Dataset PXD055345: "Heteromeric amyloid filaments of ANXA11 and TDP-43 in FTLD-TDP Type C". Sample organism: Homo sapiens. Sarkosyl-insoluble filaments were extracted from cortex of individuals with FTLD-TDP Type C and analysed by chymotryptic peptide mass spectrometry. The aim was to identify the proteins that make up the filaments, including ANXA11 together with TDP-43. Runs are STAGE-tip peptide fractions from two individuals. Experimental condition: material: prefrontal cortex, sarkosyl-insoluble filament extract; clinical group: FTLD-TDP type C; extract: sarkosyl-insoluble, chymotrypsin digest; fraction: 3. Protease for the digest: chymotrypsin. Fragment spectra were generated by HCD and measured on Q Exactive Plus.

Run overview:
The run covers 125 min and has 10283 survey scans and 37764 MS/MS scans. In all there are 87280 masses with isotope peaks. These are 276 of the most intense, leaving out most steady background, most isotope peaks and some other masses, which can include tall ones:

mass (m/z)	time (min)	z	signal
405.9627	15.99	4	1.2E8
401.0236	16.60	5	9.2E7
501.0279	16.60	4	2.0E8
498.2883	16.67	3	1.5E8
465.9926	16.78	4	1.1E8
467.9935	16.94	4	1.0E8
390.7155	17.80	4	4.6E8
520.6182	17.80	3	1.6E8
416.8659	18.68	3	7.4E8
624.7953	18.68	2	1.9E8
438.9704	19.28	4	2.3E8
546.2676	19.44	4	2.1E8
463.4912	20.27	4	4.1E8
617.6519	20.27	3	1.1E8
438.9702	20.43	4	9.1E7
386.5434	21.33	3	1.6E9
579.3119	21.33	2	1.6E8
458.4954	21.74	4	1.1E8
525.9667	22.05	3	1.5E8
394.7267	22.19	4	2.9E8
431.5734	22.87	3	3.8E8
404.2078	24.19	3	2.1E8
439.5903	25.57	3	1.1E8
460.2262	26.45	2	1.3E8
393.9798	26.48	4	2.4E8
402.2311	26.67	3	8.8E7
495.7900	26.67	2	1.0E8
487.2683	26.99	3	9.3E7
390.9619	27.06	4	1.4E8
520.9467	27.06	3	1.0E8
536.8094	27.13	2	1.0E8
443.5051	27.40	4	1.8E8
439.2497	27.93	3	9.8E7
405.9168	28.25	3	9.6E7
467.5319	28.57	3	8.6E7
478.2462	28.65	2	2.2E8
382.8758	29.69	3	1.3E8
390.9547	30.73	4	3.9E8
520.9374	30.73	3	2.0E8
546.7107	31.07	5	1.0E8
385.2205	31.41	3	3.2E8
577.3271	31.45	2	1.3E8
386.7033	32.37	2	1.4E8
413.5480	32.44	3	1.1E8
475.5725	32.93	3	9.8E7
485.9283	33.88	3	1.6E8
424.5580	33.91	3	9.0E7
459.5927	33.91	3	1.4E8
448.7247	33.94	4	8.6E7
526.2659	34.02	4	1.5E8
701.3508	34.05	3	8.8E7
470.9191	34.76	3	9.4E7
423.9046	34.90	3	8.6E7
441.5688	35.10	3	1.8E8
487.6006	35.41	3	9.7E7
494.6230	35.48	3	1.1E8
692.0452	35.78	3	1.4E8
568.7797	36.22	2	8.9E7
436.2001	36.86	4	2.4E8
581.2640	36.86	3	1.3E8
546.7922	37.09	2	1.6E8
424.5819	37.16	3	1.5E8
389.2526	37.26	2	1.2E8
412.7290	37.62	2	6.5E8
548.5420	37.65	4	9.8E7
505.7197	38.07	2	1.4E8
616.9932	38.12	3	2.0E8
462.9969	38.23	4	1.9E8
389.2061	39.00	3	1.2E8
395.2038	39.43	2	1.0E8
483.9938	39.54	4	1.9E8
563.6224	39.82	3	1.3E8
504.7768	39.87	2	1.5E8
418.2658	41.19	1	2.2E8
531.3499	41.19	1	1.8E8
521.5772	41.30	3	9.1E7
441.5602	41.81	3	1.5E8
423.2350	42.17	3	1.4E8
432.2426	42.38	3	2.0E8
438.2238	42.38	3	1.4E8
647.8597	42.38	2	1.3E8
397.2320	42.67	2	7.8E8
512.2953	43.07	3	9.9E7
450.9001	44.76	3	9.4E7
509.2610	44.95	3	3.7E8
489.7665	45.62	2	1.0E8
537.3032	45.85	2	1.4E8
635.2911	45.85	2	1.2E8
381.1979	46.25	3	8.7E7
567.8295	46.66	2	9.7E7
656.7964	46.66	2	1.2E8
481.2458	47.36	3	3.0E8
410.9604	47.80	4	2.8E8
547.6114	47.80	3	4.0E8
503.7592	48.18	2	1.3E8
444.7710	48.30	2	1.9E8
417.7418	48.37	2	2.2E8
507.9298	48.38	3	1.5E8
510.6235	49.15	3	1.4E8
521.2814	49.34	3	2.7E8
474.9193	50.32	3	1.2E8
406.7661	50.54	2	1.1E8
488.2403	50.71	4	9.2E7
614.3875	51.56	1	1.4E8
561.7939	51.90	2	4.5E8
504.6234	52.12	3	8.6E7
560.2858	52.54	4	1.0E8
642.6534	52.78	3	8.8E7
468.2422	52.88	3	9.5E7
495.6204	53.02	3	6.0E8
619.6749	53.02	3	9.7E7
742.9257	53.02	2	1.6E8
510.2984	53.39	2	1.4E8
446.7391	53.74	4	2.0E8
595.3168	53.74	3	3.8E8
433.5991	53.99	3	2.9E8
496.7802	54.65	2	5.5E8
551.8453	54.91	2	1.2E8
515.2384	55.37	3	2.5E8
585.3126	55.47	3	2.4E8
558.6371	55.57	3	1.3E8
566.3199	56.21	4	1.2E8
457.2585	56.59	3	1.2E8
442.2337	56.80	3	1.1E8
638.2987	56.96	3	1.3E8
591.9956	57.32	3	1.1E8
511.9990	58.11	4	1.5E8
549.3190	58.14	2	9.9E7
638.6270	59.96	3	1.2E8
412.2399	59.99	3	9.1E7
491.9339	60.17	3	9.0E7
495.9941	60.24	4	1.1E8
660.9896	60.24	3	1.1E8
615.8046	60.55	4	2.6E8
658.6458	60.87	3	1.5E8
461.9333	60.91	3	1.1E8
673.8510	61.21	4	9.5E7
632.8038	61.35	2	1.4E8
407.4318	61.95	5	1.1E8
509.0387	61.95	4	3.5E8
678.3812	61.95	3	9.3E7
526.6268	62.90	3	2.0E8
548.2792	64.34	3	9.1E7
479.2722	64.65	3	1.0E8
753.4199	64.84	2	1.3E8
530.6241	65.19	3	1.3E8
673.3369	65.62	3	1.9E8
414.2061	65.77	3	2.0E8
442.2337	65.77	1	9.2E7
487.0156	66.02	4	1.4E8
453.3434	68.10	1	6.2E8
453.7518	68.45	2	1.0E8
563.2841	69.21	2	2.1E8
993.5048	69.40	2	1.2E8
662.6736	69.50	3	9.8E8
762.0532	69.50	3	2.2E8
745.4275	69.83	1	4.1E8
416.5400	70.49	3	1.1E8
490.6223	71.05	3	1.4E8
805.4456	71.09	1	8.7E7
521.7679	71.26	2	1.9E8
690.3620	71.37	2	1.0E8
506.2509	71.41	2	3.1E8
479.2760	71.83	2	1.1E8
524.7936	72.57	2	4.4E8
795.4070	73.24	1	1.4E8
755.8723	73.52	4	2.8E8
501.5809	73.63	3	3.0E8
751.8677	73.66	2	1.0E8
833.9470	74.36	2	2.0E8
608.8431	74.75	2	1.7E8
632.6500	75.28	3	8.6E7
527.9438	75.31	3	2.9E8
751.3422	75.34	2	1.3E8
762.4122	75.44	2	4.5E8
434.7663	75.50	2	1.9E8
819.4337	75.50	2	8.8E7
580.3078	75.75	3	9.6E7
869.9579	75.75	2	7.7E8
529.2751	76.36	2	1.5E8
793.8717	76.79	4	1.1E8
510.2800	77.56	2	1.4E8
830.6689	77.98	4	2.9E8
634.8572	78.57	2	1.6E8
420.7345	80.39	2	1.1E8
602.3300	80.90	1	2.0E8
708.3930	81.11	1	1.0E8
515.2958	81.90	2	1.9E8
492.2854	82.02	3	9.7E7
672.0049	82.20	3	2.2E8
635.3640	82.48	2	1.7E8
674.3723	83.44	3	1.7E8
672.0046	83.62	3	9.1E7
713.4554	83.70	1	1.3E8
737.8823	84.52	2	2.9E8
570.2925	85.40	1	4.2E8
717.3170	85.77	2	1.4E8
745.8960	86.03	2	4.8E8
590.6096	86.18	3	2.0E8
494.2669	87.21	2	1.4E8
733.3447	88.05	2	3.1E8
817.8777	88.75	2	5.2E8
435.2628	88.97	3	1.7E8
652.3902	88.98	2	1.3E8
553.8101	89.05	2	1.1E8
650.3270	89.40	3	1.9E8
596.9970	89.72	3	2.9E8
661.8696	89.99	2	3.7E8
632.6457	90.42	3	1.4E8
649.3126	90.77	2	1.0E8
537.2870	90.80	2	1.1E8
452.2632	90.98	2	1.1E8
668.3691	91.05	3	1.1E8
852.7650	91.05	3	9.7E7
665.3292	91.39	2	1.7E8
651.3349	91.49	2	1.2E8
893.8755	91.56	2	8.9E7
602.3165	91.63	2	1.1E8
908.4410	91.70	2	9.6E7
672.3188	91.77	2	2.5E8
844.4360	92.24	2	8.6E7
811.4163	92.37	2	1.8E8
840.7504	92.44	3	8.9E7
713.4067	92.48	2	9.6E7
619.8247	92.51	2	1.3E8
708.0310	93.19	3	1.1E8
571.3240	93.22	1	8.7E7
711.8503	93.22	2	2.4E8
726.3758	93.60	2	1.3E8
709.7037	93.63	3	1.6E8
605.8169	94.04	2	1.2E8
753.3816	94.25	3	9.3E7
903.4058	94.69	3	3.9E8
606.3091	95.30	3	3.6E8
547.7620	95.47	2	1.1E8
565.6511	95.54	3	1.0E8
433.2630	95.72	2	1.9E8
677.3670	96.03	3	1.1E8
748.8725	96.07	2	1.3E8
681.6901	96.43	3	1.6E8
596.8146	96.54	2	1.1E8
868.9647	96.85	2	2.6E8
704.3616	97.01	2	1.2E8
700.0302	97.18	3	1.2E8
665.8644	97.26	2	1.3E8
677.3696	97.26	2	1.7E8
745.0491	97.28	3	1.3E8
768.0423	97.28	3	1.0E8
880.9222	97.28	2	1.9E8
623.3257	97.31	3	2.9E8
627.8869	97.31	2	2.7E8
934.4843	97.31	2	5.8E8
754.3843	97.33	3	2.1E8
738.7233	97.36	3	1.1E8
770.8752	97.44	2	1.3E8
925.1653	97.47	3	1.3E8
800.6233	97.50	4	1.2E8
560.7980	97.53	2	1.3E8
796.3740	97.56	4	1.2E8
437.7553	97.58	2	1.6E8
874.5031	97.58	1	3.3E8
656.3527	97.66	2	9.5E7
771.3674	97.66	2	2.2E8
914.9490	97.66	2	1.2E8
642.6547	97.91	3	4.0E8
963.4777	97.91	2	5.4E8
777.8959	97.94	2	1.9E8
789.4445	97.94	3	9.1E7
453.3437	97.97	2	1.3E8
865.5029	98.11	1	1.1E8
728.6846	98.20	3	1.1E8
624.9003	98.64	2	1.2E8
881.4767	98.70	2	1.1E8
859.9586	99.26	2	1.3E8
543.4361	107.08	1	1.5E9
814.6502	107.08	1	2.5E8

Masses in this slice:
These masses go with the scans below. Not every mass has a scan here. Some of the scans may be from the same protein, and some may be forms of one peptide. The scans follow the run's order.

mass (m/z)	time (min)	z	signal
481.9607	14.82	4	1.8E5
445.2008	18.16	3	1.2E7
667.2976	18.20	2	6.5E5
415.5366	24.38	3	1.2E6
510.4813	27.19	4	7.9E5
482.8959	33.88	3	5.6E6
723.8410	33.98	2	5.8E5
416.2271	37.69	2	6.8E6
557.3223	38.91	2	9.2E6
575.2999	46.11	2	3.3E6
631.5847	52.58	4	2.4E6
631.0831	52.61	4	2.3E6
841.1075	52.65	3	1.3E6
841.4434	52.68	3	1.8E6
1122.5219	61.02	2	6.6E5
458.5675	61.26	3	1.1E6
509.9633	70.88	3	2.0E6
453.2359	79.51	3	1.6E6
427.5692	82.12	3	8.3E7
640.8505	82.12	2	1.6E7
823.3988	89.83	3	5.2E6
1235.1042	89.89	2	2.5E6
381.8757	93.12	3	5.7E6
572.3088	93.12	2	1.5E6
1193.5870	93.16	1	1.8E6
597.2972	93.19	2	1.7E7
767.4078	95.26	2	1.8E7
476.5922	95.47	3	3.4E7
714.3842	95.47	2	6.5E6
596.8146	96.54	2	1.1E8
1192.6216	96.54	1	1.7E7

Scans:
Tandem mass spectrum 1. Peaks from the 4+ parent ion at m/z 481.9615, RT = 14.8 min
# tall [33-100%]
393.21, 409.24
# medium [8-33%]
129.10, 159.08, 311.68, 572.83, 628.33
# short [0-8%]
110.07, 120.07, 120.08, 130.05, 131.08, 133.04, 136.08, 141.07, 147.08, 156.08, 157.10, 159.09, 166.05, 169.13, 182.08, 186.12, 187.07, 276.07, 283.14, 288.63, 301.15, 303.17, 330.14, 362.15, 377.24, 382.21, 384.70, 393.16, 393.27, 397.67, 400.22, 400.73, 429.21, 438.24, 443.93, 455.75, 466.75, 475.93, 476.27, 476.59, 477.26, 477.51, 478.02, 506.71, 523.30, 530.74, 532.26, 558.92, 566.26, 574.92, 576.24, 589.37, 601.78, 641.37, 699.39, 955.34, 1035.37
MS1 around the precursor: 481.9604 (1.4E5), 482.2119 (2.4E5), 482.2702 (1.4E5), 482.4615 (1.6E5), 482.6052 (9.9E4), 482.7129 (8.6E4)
Putative peptide: DSKNMM(+15.99)AAC(+57.02)DPRHGRY
Estimated confidence: 0.95
Source protein: Tubulin beta-2A chain (TUBB2A, Q13885) (or a close relative)
What each peak is: imm. H (110.07) | imm. C(cam) (133.04) | imm. Y (136.08) | y1 (182.08) | b5²⁺ (288.63) | a3 (303.17) | b6²⁺ (362.15) | y6-NH3²⁺ (384.70) | y6²⁺ (393.21) | b7²⁺ (397.67) | y8²⁺ (530.74) | y4 (532.26) | y9²⁺ (566.26) | y14³⁺ (574.92) | b5 (576.24) | y10²⁺ (601.78)

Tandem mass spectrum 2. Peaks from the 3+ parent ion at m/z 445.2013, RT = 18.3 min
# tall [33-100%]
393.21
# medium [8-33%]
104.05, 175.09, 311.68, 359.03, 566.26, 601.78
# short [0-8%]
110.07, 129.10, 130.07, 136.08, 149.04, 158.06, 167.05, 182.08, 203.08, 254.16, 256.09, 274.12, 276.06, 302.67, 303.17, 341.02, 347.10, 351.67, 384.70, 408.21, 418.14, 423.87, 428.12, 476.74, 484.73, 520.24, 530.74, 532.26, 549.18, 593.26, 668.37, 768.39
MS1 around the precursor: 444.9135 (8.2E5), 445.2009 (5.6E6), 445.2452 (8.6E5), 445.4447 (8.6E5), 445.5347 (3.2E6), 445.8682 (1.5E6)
Compared with scan 1, the neutral mass is about 591.23 Da lighter. The peaks in common include scan 1's y1, y4, y6²⁺, y8²⁺, y9²⁺ and y10²⁺.
Putative peptide: MAAC(+57.02)DPRHGRY
Estimated confidence: 0.99
Source protein: Tubulin beta-2A chain (TUBB2A, Q13885) (or a close relative)
What each peak is: imm. M (104.05) | imm. H (110.07) | imm. Y (136.08) | a2 (175.09) | y1 (182.08) | b2 (203.08) | int PR (254.16) | b3 (274.12) | int C(+57.02)D (276.06) | int AC(+57.02)D (347.10) | y6-NH3²⁺ (384.70) | y6²⁺ (393.21) | int AAC(+57.02)D (418.14) | y8²⁺ (530.74) | y4 (532.26) | b5 (549.18) | y9²⁺ (566.26) | y10-NH3²⁺ (593.26) | y10²⁺ (601.78) | y6-NH3 (768.39)

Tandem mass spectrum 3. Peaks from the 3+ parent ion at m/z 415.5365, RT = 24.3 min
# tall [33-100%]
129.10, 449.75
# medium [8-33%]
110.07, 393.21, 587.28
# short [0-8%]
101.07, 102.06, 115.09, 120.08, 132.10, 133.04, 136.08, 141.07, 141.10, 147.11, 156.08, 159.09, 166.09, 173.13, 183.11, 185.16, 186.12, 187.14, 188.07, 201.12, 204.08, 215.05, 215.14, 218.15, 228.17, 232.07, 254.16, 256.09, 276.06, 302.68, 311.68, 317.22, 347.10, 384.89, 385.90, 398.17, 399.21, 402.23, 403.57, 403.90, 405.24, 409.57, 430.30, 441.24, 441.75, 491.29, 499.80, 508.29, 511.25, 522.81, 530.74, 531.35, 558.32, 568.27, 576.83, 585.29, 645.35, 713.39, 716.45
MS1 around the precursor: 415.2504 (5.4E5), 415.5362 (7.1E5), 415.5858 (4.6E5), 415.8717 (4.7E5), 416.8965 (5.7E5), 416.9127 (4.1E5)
Putative peptide: AC(+57.02)DPRHGRYL
Estimated confidence: 0.99
Source protein: Tubulin beta-2A chain (TUBB2A, Q13885) (or a close relative)
What each peak is: imm. H (110.07) | y1 (132.10) | imm. C(cam) (133.04) | imm. Y (136.08) | a2 (204.08) | b2 (232.07) | int PR (254.16) | int C(+57.02)D (276.06) | b3 (347.10) | y7-NH3²⁺ (441.24) | y7²⁺ (449.75) | y4 (508.29) | y9²⁺ (587.28) | y5 (645.35)

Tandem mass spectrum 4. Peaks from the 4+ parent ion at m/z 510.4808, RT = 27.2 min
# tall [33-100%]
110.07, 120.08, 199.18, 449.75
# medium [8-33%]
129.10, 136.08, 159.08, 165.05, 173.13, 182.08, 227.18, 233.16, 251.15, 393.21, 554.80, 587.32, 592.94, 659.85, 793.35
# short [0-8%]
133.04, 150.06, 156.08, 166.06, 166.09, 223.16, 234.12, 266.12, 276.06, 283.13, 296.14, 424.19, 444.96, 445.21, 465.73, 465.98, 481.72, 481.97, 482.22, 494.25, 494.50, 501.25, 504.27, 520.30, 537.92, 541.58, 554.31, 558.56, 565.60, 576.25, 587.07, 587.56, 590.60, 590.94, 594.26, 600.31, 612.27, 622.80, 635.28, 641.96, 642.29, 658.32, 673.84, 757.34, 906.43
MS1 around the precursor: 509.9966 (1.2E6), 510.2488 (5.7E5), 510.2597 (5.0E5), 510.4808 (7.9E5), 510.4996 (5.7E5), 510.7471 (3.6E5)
Putative peptide: DSKNMM(+15.99)AAC(+57.02)DPRHGRYL with an M+1 precursor
Estimated confidence: 0.80
Lower-ranked matches: DSKNM(+15.99)MAAC(+57.02)DPRHGRYL with an M+1 precursor (0.05)
Source protein: Tubulin beta-2A chain (TUBB2A, Q13885) (or a close relative)
What each peak is (best match): imm. H (110.07) | imm. C(cam) (133.04) | imm. Y (136.08) | b3²⁺ (166.09) | b4 (445.21) | y7²⁺ (449.75) | b5 (576.25) | y10²⁺ (622.80) | y11²⁺ (658.32)

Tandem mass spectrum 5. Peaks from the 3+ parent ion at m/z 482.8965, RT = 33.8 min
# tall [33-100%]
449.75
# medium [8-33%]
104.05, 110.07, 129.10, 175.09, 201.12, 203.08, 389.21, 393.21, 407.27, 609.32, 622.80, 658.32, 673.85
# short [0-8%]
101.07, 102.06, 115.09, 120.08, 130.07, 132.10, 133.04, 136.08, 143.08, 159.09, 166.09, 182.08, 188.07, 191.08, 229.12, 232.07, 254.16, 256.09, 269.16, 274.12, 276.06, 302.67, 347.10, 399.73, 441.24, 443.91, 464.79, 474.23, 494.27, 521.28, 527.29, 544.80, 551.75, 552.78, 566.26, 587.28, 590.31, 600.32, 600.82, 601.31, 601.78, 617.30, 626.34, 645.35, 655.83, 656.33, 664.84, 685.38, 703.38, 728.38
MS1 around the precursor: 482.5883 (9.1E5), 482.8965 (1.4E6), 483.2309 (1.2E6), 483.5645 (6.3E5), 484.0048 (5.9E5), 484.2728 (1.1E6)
Relative to scan 2, this peptide measures about 113.09 Da heavier. Shared peaks include that scan's b2 and b3. Moved by the same mass, divided by the ion's charge: that scan's y4 to 645.35 (y5 here), y6²⁺ to 449.75 (y7²⁺ here), y8²⁺ to 587.28 (y9²⁺ here), y9²⁺ to 622.80 (y10²⁺ here), y10²⁺ to 658.32 (y11²⁺ here).
Putative peptide: MAAC(+57.02)DPRHGRYL
Estimated confidence: 0.99
Source protein: Tubulin beta-2A chain (TUBB2A, Q13885) (or a close relative)
What each peak is: imm. M (104.05) | imm. H (110.07) | int AA-CO (115.09) | y1 (132.10) | imm. C(cam) (133.04) | imm. Y (136.08) | int AA (143.08) | a2 (175.09) | b2 (203.08) | int AC(+57.02) (232.07) | int PR (254.16) | b3 (274.12) | int C(+57.02)D (276.06) | int AC(+57.02)D (347.10) | y7-NH3²⁺ (441.24) | y7²⁺ (449.75) | y9²⁺ (587.28) | y10²⁺ (622.80) | y5 (645.35) | y11²⁺ (658.32)

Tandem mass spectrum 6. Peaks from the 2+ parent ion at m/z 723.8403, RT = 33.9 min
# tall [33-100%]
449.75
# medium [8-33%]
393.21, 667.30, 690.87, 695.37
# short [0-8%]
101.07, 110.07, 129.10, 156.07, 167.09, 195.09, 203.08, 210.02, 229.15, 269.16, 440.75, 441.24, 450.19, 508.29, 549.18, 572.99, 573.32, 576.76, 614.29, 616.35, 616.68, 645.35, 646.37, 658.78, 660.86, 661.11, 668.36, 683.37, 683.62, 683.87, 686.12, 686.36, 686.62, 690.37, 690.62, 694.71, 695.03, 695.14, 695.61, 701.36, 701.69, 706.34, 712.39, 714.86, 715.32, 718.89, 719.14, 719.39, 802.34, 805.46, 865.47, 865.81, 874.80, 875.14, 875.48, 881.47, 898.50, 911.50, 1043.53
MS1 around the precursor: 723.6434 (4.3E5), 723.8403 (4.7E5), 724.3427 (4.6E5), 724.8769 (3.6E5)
The same neutral mass as scan 5, in a different charge state and at about the same time. The peaks in common include that scan's b2, y5 and y7²⁺.
Putative peptide: MAAC(+57.02)DPRHGRYL
Estimated confidence: 0.90
Source protein: Tubulin beta-2A chain (TUBB2A, Q13885) (or a close relative)
What each peak is: imm. H (110.07) | b2 (203.08) | y7-NH3²⁺ (441.24) | y7²⁺ (449.75) | y4 (508.29) | b5 (549.18) | b10²⁺ (576.76) | y10-NH3²⁺ (614.29) | y5 (645.35) | precursor-NH3²⁺ (715.32) | b7 (802.34) | y7-NH3 (881.47) | y7 (898.50)

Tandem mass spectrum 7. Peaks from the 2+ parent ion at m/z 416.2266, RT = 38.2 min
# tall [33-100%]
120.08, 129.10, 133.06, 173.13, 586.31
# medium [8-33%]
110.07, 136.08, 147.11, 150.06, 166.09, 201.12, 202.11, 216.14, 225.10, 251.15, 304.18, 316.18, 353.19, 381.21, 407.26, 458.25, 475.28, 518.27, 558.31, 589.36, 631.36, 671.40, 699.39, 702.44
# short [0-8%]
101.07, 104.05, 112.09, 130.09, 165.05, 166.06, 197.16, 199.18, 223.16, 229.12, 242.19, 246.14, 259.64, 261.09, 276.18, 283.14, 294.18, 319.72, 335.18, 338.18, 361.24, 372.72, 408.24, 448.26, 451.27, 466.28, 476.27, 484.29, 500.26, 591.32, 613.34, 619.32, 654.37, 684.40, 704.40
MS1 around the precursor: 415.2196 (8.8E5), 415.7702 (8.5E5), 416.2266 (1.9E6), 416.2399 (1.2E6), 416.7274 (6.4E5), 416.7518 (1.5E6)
Putative peptide: RFPGQLN
Estimated confidence: 0.95
Source protein: Tubulin beta-2A chain (TUBB2A, Q13885) (or a close relative)
What each peak is: imm. Q (101.07) | imm. R-NH3 (112.09) | imm. F (120.08) | y1 (133.06) | y2-NH3 (229.12) | y2 (246.14) | a2 (276.18) | int PGQ (283.14) | b2 (304.18) | b4 (458.25) | a5 (558.31) | b5 (586.31) | a6 (671.40) | b6 (699.39)

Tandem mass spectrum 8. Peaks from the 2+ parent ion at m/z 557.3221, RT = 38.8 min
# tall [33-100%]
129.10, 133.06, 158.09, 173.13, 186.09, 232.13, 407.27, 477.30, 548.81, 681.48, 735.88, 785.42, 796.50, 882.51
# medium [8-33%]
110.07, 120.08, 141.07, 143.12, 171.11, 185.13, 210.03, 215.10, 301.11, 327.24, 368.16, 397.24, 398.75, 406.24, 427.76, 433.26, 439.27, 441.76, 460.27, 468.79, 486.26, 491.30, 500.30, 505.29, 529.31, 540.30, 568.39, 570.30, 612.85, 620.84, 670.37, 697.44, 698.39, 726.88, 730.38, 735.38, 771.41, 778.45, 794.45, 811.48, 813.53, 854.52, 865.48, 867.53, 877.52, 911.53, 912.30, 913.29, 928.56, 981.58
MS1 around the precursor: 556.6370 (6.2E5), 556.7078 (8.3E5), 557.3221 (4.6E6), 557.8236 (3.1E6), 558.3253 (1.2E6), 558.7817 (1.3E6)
Putative peptide: NADLRKLAVN
Estimated confidence: 0.99
Source protein: Tubulin beta-2A chain (TUBB2A, Q13885) (or a close relative)
What each peak is: y1 (133.06) | int AV-CO (143.12) | a2 (158.09) | int AV (171.11) | int LA (185.13) | b2 (186.09) | y2-NH3 (215.10) | y2 (232.13) | b3 (301.11) | b7-H2O²⁺ (397.24) | y7-NH3²⁺ (398.75) | b7²⁺ (406.24) | y7²⁺ (407.27) | b8²⁺ (441.76) | b9²⁺ (491.30) | y9²⁺ (500.30) | precursor-NH3²⁺ (548.81) | b5 (570.30) | b6 (698.39) | b7-NH3 (794.45) | y7-NH3 (796.50) | b7 (811.48) | y7 (813.53) | a8 (854.52) | b8-NH3 (865.48) | b8 (882.51) | y8-NH3 (911.53) | y8 (928.56) | b9 (981.58)

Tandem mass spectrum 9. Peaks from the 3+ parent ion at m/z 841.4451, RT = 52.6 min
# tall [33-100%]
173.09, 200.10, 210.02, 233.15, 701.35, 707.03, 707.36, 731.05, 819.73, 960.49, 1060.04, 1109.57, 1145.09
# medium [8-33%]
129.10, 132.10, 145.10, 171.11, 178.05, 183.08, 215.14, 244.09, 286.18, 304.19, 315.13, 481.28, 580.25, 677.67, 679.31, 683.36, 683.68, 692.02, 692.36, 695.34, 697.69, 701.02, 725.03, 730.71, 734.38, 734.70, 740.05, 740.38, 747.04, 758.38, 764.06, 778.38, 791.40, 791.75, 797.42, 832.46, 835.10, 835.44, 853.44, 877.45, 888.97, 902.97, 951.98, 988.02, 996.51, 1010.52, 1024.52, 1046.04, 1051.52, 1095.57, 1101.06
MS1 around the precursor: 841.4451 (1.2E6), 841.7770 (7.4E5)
Putative peptide: AQDGAHVVVSSRKQQNVDQAVATL with an M+1 precursor
Estimated confidence: 0.99
Source protein: Dehydrogenase/reductase SDR family member 4 (DHRS4, Q9BTZ2)
What each peak is: y1 (132.10) | int AT-CO (145.10) | int AV (171.11) | int AT (173.09) | b2-NH3 (183.08) | b2 (200.10) | y2-H2O (215.14) | y2 (233.15) | int QD (244.09) | y3-H2O (286.18) | y3 (304.19) | b3 (315.13) | b6 (580.25) | b7 (679.31) | b8 (778.38) | precursor-H2O³⁺ (835.10) | precursor-NH3³⁺ (835.44) | b16²⁺ (853.44) | b9 (877.45) | b17²⁺ (902.97) | b18²⁺ (960.49) | b19²⁺ (1024.52) | b11 (1051.52) | b20²⁺ (1060.04) | b21-NH3²⁺ (1101.06) | b21²⁺ (1109.57) | b22²⁺ (1145.09)

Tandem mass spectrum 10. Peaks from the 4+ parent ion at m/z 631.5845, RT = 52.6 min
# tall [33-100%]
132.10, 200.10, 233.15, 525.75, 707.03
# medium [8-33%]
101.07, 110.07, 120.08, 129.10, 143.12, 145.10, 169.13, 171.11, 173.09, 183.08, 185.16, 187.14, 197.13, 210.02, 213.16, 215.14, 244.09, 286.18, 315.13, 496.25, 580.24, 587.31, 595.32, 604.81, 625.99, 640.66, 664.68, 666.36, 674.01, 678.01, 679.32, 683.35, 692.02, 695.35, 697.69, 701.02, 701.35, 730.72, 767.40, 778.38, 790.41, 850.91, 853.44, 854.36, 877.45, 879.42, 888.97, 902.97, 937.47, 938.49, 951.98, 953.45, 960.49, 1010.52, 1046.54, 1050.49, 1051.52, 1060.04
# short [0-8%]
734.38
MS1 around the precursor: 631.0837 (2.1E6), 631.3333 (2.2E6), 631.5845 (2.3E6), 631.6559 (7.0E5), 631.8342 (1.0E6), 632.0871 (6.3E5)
Putative peptide: AQDGAHVVVSSRKQQNVDQAVATL with an M+2 precursor
Estimated confidence: 0.99
Source protein: Dehydrogenase/reductase SDR family member 4 (DHRS4, Q9BTZ2)
What each peak is: imm. Q (101.07) | imm. H (110.07) | y1 (132.10) | int AV-CO (143.12) | int AT-CO (145.10) | int AV (171.11) | int AT (173.09) | b2-NH3 (183.08) | b2 (200.10) | y2-H2O (215.14) | y2 (233.15) | int QD (244.09) | y3-H2O (286.18) | b3 (315.13) | b6 (580.24) | b18³⁺ (640.66) | b7 (679.32) | b19³⁺ (683.35) | b20³⁺ (707.03) | b8 (778.38) | b16²⁺ (853.44) | b9 (877.45) | b17²⁺ (902.97) | b18-NH3²⁺ (951.98) | b18²⁺ (960.49) | b11 (1051.52) | b20²⁺ (1060.04)

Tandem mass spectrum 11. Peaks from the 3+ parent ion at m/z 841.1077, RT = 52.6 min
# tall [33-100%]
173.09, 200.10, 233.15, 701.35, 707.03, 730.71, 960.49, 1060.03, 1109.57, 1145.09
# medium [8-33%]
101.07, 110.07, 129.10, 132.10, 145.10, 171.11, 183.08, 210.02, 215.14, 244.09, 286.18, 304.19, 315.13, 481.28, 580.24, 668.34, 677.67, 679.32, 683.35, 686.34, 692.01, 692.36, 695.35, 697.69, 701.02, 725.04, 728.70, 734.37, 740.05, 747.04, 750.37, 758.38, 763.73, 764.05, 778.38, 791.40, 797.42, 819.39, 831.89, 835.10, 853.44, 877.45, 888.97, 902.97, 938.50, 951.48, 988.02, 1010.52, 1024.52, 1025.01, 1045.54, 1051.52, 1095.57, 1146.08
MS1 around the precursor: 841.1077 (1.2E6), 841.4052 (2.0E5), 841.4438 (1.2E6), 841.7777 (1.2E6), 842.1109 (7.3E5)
Putative peptide: AQDGAHVVVSSRKQQNVDQAVATL
Estimated confidence: 0.99
Source protein: Dehydrogenase/reductase SDR family member 4 (DHRS4, Q9BTZ2)
What each peak is: imm. Q (101.07) | imm. H (110.07) | y1 (132.10) | int AT-CO (145.10) | int AV (171.11) | int AT (173.09) | b2-NH3 (183.08) | b2 (200.10) | y2-H2O (215.14) | y2 (233.15) | int QD (244.09) | y3-H2O (286.18) | y3 (304.19) | b3 (315.13) | b6 (580.24) | b7 (679.32) | b8 (778.38) | precursor-H2O³⁺ (835.10) | b16²⁺ (853.44) | b9 (877.45) | b17²⁺ (902.97) | b18-H2O²⁺ (951.48) | b18²⁺ (960.49) | b19²⁺ (1024.52) | b11 (1051.52) | b20²⁺ (1060.03) | b21²⁺ (1109.57) | b22²⁺ (1145.09)

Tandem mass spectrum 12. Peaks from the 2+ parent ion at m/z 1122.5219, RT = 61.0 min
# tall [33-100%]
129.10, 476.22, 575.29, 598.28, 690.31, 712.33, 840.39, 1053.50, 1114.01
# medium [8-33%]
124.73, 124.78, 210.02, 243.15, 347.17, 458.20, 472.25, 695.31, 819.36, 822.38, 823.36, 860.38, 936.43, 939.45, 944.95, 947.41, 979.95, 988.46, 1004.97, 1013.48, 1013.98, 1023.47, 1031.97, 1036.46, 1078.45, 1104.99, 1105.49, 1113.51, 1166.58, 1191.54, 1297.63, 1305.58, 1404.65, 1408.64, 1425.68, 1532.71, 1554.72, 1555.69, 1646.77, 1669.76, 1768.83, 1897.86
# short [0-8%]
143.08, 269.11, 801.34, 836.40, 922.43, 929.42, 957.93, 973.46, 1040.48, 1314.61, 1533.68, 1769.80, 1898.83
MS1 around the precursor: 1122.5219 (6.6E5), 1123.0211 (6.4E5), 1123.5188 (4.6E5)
Putative peptide: SMKEVDEQMLNVQNKNSSY
Estimated confidence: 0.99
Source protein: Tubulin beta-2A chain (TUBB2A, Q13885) (or a close relative)
What each peak is: int NK (243.15) | y2 (269.11) | b3 (347.17) | b4-H2O (458.20) | b4 (476.22) | b5 (575.29) | y5 (598.28) | b6 (690.31) | y6-NH3 (695.31) | y6 (712.33) | b7-H2O (801.34) | b7 (819.36) | y7-H2O (822.38) | y7-NH3 (823.36) | y7 (840.39) | y8-NH3 (922.43) | b8-H2O (929.42) | b16-NH3²⁺ (936.43) | y8 (939.45) | b16²⁺ (944.95) | b8 (947.41) | b17-NH3²⁺ (979.95) | b17²⁺ (988.46) | y17-NH3²⁺ (1004.97) | y17²⁺ (1013.48) | y17²⁺ M+1 (1013.98) | b18-NH3²⁺ (1023.47) | b18²⁺ (1031.97) | y9-NH3 (1036.46) | y9 (1053.50) | b9 (1078.45) | precursor-H2O²⁺ (1113.51) | precursor-NH3²⁺ (1114.01) | y10 (1166.58) | b10 (1191.54) | y11 (1297.63) | b11 (1305.58) | b12 (1404.65) | y12-NH3 (1408.64) | y12 (1425.68) | b13 (1532.71) | y13 (1554.72) | b14 (1646.77) | y14 (1669.76) | y15 (1768.83) | y16 (1897.86)

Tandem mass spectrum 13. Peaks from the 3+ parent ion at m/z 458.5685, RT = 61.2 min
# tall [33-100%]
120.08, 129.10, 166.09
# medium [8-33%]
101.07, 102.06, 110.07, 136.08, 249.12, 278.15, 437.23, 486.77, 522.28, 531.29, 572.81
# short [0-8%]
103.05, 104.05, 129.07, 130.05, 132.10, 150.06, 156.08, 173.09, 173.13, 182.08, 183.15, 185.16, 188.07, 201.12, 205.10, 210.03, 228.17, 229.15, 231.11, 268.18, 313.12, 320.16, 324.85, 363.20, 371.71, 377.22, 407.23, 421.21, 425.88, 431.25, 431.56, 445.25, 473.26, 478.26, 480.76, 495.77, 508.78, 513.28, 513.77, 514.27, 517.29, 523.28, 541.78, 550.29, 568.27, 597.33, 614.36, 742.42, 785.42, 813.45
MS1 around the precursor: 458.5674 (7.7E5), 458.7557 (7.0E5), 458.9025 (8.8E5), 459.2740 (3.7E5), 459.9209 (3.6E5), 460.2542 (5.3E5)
Putative peptide: KRISEQFTAM(+15.99)F
Estimated confidence: 0.99
Source protein: Tubulin beta-2A chain (TUBB2A, Q13885) (or a close relative)
What each peak is: imm. Q (101.07) | imm. E (102.06) | imm. M (104.05) | imm. F (120.08) | y1 (166.09) | int TA (173.09) | int IS-CO (173.13) | int IS (201.12) | y2-CH4SO (249.12) | b2-NH3 (268.18) | y2 (313.12) | y3-CH4SO (320.16) | b6-NH3²⁺ (363.20) | b6²⁺ (371.71) | y4-CH4SO (421.21) | precursor-CH4SO³⁺ (437.23) | b7²⁺ (445.25) | b8-H2O²⁺ (486.77) | b8²⁺ (495.77) | b9-H2O²⁺ (522.28) | b9²⁺ (531.29) | b5-NH3 (597.33) | b5 (614.36) | b6 (742.42)

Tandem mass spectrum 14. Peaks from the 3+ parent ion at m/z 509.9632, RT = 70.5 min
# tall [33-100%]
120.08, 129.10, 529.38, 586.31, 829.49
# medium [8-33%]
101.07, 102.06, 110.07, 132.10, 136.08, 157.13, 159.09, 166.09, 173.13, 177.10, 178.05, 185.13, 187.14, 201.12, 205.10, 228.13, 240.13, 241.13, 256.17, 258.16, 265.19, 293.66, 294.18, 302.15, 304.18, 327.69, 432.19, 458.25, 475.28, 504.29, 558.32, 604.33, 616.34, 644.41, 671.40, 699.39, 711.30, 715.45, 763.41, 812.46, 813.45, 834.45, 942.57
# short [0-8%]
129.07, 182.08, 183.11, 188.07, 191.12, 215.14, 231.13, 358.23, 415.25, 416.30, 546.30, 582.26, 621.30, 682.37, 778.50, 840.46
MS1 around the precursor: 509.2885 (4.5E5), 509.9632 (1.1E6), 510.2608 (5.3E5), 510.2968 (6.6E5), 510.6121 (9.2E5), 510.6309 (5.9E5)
Relative to scan 7, the neutral mass is about 696.43 Da heavier. Shared peaks include scan 7's b2, b4, b5 and b6. Moved by the same mass: scan 7's y1 to 829.49 (y7 here), y2 to 942.57 (y8 here).
Putative peptide: RFPGQLNADLRKL
Estimated confidence: 0.99
Source protein: Tubulin beta-2A chain (TUBB2A, Q13885) (or a close relative)
What each peak is: imm. Q (101.07) | imm. F (120.08) | y1 (132.10) | int LN (228.13) | y4²⁺ (265.19) | b5²⁺ (293.66) | int FPG (302.15) | b2 (304.18) | y6²⁺ (358.23) | y7²⁺ (415.25) | y3 (416.30) | b4 (458.25) | precursor-NH3³⁺ (504.29) | y4 (529.38) | a5 (558.32) | b5 (586.31) | y5 (644.41) | a6 (671.40) | b6-NH3 (682.37) | b6 (699.39) | y6 (715.45) | y7-NH3 (812.46) | y7 (829.49) | y8 (942.57)

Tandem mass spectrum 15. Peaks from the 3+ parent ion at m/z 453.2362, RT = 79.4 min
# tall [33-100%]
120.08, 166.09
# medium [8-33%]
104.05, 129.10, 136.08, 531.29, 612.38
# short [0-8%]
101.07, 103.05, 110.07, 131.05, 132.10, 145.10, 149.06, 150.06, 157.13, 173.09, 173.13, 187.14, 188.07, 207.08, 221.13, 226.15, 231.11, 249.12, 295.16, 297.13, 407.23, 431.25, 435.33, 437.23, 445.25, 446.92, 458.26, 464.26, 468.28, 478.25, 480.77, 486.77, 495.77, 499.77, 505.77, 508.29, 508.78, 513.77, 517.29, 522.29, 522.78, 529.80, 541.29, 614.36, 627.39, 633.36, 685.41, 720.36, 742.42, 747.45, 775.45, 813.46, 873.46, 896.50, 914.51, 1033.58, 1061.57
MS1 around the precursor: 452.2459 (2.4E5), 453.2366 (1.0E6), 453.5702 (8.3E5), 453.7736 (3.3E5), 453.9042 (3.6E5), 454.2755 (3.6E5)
Relative to scan 13, the neutral mass is about 16.00 Da lighter. The peaks in common include that scan's b5, b6, b7²⁺, b8²⁺, b9²⁺ and y1. Moved by the same mass: that scan's y2 to 297.13.
Putative peptide: KRISEQFTAMF
Estimated confidence: 0.99
Source protein: Tubulin beta-2A chain (TUBB2A, Q13885) (or a close relative)
What each peak is: imm. Q (101.07) | imm. M (104.05) | imm. F (120.08) | int TA-CO (145.10) | y1 (166.09) | int TA (173.09) | int FT-CO (221.13) | int FT-H2O (231.11) | int FT (249.12) | y2 (297.13) | b7²⁺ (445.25) | b8-H2O²⁺ (486.77) | b8²⁺ (495.77) | b9-H2O²⁺ (522.29) | b9-NH3²⁺ (522.78) | b9²⁺ (531.29) | b5 (614.36) | b6 (742.42) | a9 (1033.58) | b9 (1061.57)

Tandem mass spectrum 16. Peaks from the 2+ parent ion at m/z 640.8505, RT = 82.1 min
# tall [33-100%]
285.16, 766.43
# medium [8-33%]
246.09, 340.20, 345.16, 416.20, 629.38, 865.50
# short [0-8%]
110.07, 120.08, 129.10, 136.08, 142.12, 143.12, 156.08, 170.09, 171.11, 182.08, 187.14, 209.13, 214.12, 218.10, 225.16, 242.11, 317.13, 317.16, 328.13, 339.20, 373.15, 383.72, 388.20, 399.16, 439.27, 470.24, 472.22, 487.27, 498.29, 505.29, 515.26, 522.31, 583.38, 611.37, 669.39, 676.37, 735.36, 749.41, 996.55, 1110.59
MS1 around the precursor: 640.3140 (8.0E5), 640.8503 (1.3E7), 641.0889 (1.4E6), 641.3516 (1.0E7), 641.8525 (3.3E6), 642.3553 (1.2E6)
Putative peptide: AVNMVPFPRLH
Estimated confidence: 0.99
Source protein: Tubulin beta-2A chain (TUBB2A, Q13885) (or a close relative)
What each peak is: imm. H (110.07) | imm. F (120.08) | a2 (143.12) | y1 (156.08) | b2 (171.11) | int VN (214.12) | int NM-CO (218.10) | int NM (246.09) | b3 (285.16) | int VNM (345.16) | y6²⁺ (383.72) | a4 (388.20) | b4-NH3 (399.16) | b4 (416.20) | a5 (487.27) | y4-NH3 (505.29) | b5 (515.26) | y4 (522.31) | int PFPRL (611.37) | y5 (669.39) | y6-NH3 (749.41) | y6 (766.43) | y7 (865.50) | y8 (996.55) | y9 (1110.59)

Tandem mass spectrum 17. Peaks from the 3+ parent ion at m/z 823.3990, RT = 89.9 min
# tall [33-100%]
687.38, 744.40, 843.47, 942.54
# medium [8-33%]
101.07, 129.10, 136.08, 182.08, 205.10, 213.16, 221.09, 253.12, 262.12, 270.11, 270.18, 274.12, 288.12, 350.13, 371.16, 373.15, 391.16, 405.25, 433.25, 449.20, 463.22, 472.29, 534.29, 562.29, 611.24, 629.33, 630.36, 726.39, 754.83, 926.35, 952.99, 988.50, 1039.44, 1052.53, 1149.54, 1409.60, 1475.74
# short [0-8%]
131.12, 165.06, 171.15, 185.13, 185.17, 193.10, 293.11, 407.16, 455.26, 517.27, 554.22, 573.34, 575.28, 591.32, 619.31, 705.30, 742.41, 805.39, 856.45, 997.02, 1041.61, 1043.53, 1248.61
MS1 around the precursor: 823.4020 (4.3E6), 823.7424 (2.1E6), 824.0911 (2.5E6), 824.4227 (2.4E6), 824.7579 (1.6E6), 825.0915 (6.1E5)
Putative peptide: LC(+57.02)SEDASYITGETVVVGGGTPSRL
Estimated confidence: 0.90
Source protein: Dehydrogenase/reductase SDR family member 4 (DHRS4, Q9BTZ2)
What each peak is: b2 (274.12) | int TGE (288.12) | y4-NH3 (455.26) | y4 (472.29) | y5 (573.34) | y6 (630.36) | y7 (687.38) | y8-H2O (726.39) | y8 (744.40) | y9 (843.47) | b8 (926.35) | y10 (942.54) | b9 (1039.44) | y11 (1041.61) | b13-H2O (1409.60)

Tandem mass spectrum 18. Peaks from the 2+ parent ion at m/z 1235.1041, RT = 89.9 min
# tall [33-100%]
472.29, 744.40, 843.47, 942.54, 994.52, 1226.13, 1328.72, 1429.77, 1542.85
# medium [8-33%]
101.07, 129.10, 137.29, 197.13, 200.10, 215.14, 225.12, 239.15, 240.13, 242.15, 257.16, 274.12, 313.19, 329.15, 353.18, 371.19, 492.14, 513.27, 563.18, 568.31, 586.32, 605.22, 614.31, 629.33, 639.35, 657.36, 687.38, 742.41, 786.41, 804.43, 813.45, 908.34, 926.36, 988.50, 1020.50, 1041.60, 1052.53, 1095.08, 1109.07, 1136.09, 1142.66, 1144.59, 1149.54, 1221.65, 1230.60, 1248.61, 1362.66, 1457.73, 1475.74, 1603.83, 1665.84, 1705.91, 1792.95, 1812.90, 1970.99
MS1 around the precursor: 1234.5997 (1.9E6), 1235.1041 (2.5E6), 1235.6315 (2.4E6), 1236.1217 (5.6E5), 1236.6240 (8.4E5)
Putative peptide: LC(+57.02)SEDASYITGETVVVGGGTPSRL with an M+1 precursor
Estimated confidence: 0.99
Source protein: Dehydrogenase/reductase SDR family member 4 (DHRS4, Q9BTZ2)
What each peak is: int IT-H2O (197.13) | int IT (215.14) | b2 (274.12) | int VVGG (313.19) | y4 (472.29) | int C(+57.02)SED (492.14) | b5 (605.22) | y7 (687.38) | y8 (744.40) | y9 (843.47) | b8-H2O (908.34) | b8 (926.36) | y10 (942.54) | y11 (1041.60) | y12 (1142.66) | y14 (1328.72) | y15 (1429.77) | y16 (1542.85) | y17 (1705.91) | y18 (1792.95)

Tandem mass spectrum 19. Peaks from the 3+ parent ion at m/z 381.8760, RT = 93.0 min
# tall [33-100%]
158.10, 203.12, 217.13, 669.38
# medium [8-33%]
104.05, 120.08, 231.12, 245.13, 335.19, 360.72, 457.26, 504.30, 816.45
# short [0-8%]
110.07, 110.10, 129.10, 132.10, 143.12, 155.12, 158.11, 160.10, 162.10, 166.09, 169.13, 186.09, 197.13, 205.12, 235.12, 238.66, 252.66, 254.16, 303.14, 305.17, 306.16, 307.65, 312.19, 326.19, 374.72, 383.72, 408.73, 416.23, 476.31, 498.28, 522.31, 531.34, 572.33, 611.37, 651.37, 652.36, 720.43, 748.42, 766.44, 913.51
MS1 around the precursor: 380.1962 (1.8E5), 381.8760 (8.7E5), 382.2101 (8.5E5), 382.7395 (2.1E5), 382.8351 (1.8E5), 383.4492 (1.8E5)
Putative peptide: MVPFPRLHF
Estimated confidence: 0.99
Source protein: Tubulin beta-2A chain (TUBB2A, Q13885) (or a close relative)
What each peak is: imm. M (104.05) | imm. H (110.07) | imm. F (120.08) | y1 (166.09) | int VP-CO (169.13) | int VP (197.13) | a2 (203.12) | int PF-CO (217.13) | b2 (231.12) | int PF (245.13) | int PR (254.16) | y2 (303.14) | y7³⁺ (305.17) | y5²⁺ (335.19) | y6²⁺ (408.73) | y3 (416.23) | y7²⁺ (457.26) | y8-NH3²⁺ (498.28) | int PRLH (504.30) | y4 (572.33) | int PFPRL (611.37) | y5-NH3 (652.36) | y5 (669.38) | int PFPRLH (748.42) | y6 (816.45) | y7 (913.51)

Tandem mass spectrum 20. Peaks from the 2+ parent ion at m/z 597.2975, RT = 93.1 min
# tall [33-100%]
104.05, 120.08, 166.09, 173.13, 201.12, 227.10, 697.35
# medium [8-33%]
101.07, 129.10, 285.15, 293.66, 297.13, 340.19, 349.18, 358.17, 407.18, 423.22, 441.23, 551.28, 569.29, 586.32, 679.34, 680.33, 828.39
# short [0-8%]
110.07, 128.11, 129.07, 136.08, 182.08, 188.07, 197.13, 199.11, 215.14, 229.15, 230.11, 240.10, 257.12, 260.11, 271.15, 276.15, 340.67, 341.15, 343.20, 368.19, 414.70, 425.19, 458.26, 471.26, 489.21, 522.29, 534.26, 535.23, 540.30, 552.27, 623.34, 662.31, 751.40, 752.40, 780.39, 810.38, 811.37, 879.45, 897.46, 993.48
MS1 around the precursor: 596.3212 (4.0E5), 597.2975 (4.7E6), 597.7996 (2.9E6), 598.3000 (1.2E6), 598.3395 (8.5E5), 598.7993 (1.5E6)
Putative peptide: TVPELTQQMF
Estimated confidence: 0.99
Source protein: Tubulin beta-2A chain (TUBB2A, Q13885) (or a close relative)
What each peak is: imm. Q (101.07) | imm. M (104.05) | imm. F (120.08) | y1 (166.09) | a2 (173.13) | int VP (197.13) | int PE-CO (199.11) | b2 (201.12) | int LT (215.14) | int PE (227.10) | int TQ (230.11) | int QQ (257.12) | int QM (260.11) | y2 (297.13) | int PEL (340.19) | int LTQ (343.20) | int TQQ (358.17) | y3-H2O (407.18) | y3 (425.19) | int PELT (441.23) | int LTQQ (471.26) | int TQQM (489.21) | b5-H2O (522.29) | y4-H2O (535.23) | b5 (540.30) | int PELTQ (569.29) | b6-H2O (623.34) | int PELTQQ (697.35) | b7-H2O (751.40) | b8-H2O (879.45) | y8 (993.48)

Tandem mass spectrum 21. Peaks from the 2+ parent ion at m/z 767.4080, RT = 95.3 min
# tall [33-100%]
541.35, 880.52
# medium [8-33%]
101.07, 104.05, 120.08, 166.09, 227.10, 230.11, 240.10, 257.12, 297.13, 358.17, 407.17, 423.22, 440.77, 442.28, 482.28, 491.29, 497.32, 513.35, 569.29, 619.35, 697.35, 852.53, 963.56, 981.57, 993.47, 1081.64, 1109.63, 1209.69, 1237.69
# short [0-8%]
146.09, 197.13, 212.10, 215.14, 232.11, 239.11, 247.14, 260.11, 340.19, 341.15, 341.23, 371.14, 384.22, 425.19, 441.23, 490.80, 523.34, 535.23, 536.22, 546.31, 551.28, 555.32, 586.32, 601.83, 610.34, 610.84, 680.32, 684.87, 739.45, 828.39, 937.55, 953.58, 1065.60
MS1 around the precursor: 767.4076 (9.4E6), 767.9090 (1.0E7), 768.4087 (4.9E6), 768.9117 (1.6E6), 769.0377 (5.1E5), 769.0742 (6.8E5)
Compared with scan 20, the neutral mass is about 340.22 Da heavier. Shared peaks include that scan's y1, y2, y3 and y8. Moved by the same mass: scan 20's b2 to 541.35 (b5 here), b5 to 880.52 (b8 here).
Putative peptide: RALTVPELTQQMF
Estimated confidence: 0.99
Source protein: Tubulin beta-2A chain (TUBB2A, Q13885) (or a close relative)
What each peak is: imm. Q (101.07) | imm. M (104.05) | imm. F (120.08) | y1 (166.09) | int VP (197.13) | int TQ-H2O (212.10) | int LT (215.14) | int PE (227.10) | int TQ (230.11) | int QM-CO (232.11) | int QQ (257.12) | int QM (260.11) | y2 (297.13) | int PEL (340.19) | b3 (341.23) | int TQQ (358.17) | b7²⁺ (384.22) | y3-H2O (407.17) | y3 (425.19) | b8²⁺ (440.77) | int PELT (441.23) | b4 (442.28) | b9-H2O²⁺ (482.28) | b9²⁺ (491.29) | a5 (513.35) | b5-H2O (523.34) | y4-H2O (535.23) | y4-NH3 (536.22) | b5 (541.35) | b10-H2O²⁺ (546.31) | b10²⁺ (555.32) | int PELTQ (569.29) | b11-H2O²⁺ (610.34) | b11-H2O²⁺ M+1 (610.84) | b11²⁺ (619.35) | b12²⁺ (684.87) | int PELTQQ (697.35) | a8 (852.53) | b8 (880.52) | a9 (953.58) | b9-H2O (963.56) | b9 (981.57) | y8 (993.47) | a10 (1081.64) | b10 (1109.63) | a11 (1209.69) | b11 (1237.69)

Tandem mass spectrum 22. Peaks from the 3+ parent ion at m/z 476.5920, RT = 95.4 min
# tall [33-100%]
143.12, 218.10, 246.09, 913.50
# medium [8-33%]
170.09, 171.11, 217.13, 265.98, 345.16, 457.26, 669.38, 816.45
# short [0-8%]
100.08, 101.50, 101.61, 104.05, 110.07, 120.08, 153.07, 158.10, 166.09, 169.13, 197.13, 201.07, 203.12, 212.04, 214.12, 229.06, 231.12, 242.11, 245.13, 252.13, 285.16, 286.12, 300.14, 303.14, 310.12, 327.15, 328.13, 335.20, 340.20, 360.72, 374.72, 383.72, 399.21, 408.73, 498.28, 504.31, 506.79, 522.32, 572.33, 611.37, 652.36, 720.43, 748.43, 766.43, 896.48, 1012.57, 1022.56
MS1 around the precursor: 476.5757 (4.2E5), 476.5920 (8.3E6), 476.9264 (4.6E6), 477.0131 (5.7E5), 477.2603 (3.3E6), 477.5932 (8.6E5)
Against scan 16, this peptide measures about 147.07 Da heavier. The peaks in common include scan 16's b2 and b3. Moved by the same mass, divided by the ion's charge: scan 16's y1 to 303.14 (y2 here), y4 to 669.38 (y5 here), y5 to 816.45 (y6 here), y6 to 913.50 (y7 here), y6²⁺ to 457.26 (y7²⁺ here).
Putative peptide: AVNMVPFPRLHF
Estimated confidence: 0.99
Source protein: Tubulin beta-2A chain (TUBB2A, Q13885) (or a close relative)
What each peak is: imm. M (104.05) | imm. H (110.07) | imm. F (120.08) | a2 (143.12) | y1 (166.09) | int VP-CO (169.13) | b2 (171.11) | int VP (197.13) | int MV-CO (203.12) | int VN (214.12) | int PF-CO (217.13) | int NM-CO (218.10) | int MV (231.12) | int PF (245.13) | int NM (246.09) | b3 (285.16) | y2 (303.14) | y5²⁺ (335.20) | int VNM (345.16) | y6²⁺ (408.73) | y7²⁺ (457.26) | int PFPR (498.28) | int PRLH (504.31) | y8²⁺ (506.79) | y4 (572.33) | int PFPRL (611.37) | y5-NH3 (652.36) | y5 (669.38) | int PFPRLH (748.43) | y6 (816.45) | y7-NH3 (896.48) | y7 (913.50) | y8 (1012.57)

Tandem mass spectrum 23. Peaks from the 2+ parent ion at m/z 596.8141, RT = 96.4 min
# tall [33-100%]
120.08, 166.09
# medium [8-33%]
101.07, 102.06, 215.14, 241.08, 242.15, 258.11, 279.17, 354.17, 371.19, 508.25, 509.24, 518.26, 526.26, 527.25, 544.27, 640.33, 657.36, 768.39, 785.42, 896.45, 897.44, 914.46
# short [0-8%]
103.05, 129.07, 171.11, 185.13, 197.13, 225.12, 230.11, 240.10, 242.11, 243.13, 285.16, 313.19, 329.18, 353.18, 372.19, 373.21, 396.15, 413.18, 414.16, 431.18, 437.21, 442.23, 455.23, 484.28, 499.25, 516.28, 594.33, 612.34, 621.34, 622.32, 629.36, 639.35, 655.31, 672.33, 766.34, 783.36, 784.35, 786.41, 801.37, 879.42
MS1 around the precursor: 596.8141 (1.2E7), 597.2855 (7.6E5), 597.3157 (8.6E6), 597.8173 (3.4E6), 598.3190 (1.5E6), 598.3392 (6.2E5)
Putative peptide: IGNSTAIQELF
Estimated confidence: 0.99
Source protein: Tubulin beta-2A chain (TUBB2A, Q13885) (or a close relative)
What each peak is: imm. Q (101.07) | imm. E (102.06) | imm. F (120.08) | y1 (166.09) | b2 (171.11) | int AI (185.13) | int EL-CO (215.14) | int EL-H2O (225.12) | int QE-CO (230.11) | int QE-H2O (240.10) | int IQ (242.15) | int EL (243.13) | int QE (258.11) | y2 (279.17) | b3 (285.16) | int AIQ (313.19) | int IQE-H2O (353.18) | int IQE (371.19) | b4 (372.19) | int STAI (373.21) | int AIQE (442.23) | b5-H2O (455.23) | int IQEL (484.28) | a6 (516.28) | y4-H2O (518.26) | b6-H2O (526.26) | b6-NH3 (527.25) | b6 (544.27) | a7 (629.36) | b7-H2O (639.35) | b7-NH3 (640.33) | b7 (657.36) | b8-NH3 (768.39) | b8 (785.42) | b9-H2O (896.45) | b9-NH3 (897.44) | b9 (914.46)

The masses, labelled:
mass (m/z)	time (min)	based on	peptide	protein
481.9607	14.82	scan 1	DSKNMM(+15.99)AAC(+57.02)DPRHGRY	TUBB2A (or a close relative)
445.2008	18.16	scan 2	MAAC(+57.02)DPRHGRY	TUBB2A (or a close relative)
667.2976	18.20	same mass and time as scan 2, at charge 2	MAAC(+57.02)DPRHGRY	TUBB2A (or a close relative)
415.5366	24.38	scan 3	AC(+57.02)DPRHGRYL	TUBB2A (or a close relative)
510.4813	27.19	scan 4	DSKNMM(+15.99)AAC(+57.02)DPRHGRYL with an M+1 precursor (site uncertain)	TUBB2A (or a close relative)
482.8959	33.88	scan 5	MAAC(+57.02)DPRHGRYL	TUBB2A (or a close relative)
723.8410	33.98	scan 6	MAAC(+57.02)DPRHGRYL	TUBB2A (or a close relative)
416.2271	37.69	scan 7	RFPGQLN	TUBB2A (or a close relative)
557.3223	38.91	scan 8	NADLRKLAVN	TUBB2A (or a close relative)
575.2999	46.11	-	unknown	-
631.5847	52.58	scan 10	AQDGAHVVVSSRKQQNVDQAVATL with an M+2 precursor	DHRS4
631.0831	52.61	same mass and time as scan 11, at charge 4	AQDGAHVVVSSRKQQNVDQAVATL	DHRS4
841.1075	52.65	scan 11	AQDGAHVVVSSRKQQNVDQAVATL	DHRS4
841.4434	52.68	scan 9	AQDGAHVVVSSRKQQNVDQAVATL with an M+1 precursor	DHRS4
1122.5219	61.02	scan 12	SMKEVDEQMLNVQNKNSSY	TUBB2A (or a close relative)
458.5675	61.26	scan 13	KRISEQFTAM(+15.99)F	TUBB2A (or a close relative)
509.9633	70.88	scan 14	RFPGQLNADLRKL	TUBB2A (or a close relative)
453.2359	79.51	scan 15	KRISEQFTAMF	TUBB2A (or a close relative)
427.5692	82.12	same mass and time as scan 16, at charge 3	AVNMVPFPRLH	TUBB2A (or a close relative)
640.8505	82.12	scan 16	AVNMVPFPRLH	TUBB2A (or a close relative)
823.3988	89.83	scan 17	LC(+57.02)SEDASYITGETVVVGGGTPSRL	DHRS4
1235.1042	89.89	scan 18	LC(+57.02)SEDASYITGETVVVGGGTPSRL with an M+1 precursor	DHRS4
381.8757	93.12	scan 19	MVPFPRLHF	TUBB2A (or a close relative)
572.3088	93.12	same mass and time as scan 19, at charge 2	MVPFPRLHF	TUBB2A (or a close relative)
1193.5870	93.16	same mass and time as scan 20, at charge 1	TVPELTQQMF	TUBB2A (or a close relative)
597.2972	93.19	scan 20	TVPELTQQMF	TUBB2A (or a close relative)
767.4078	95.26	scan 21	RALTVPELTQQMF	TUBB2A (or a close relative)
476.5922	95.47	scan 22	AVNMVPFPRLHF	TUBB2A (or a close relative)
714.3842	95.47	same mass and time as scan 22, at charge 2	AVNMVPFPRLHF	TUBB2A (or a close relative)
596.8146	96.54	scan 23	IGNSTAIQELF	TUBB2A (or a close relative)
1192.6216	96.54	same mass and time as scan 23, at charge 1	IGNSTAIQELF	TUBB2A (or a close relative)

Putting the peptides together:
- Scans 1, 2, 3, 4, 5, 6, 7, 8, 12, 13, 14, 15, 16, 19, 20, 21, 22 and 23: 16 peptides of Tubulin beta-2A chain (TUBB2A, Q13885). These scans cover residues 241-265, 282-311, 322-340 and 368-389 of its 445 residues. Each could also come from a close relative.
- Scans 9, 10, 11, 17 and 18: 2 peptides of Dehydrogenase/reductase SDR family member 4 (DHRS4, Q9BTZ2). These scans cover residues 53-76 and 255-278 of its 278 residues.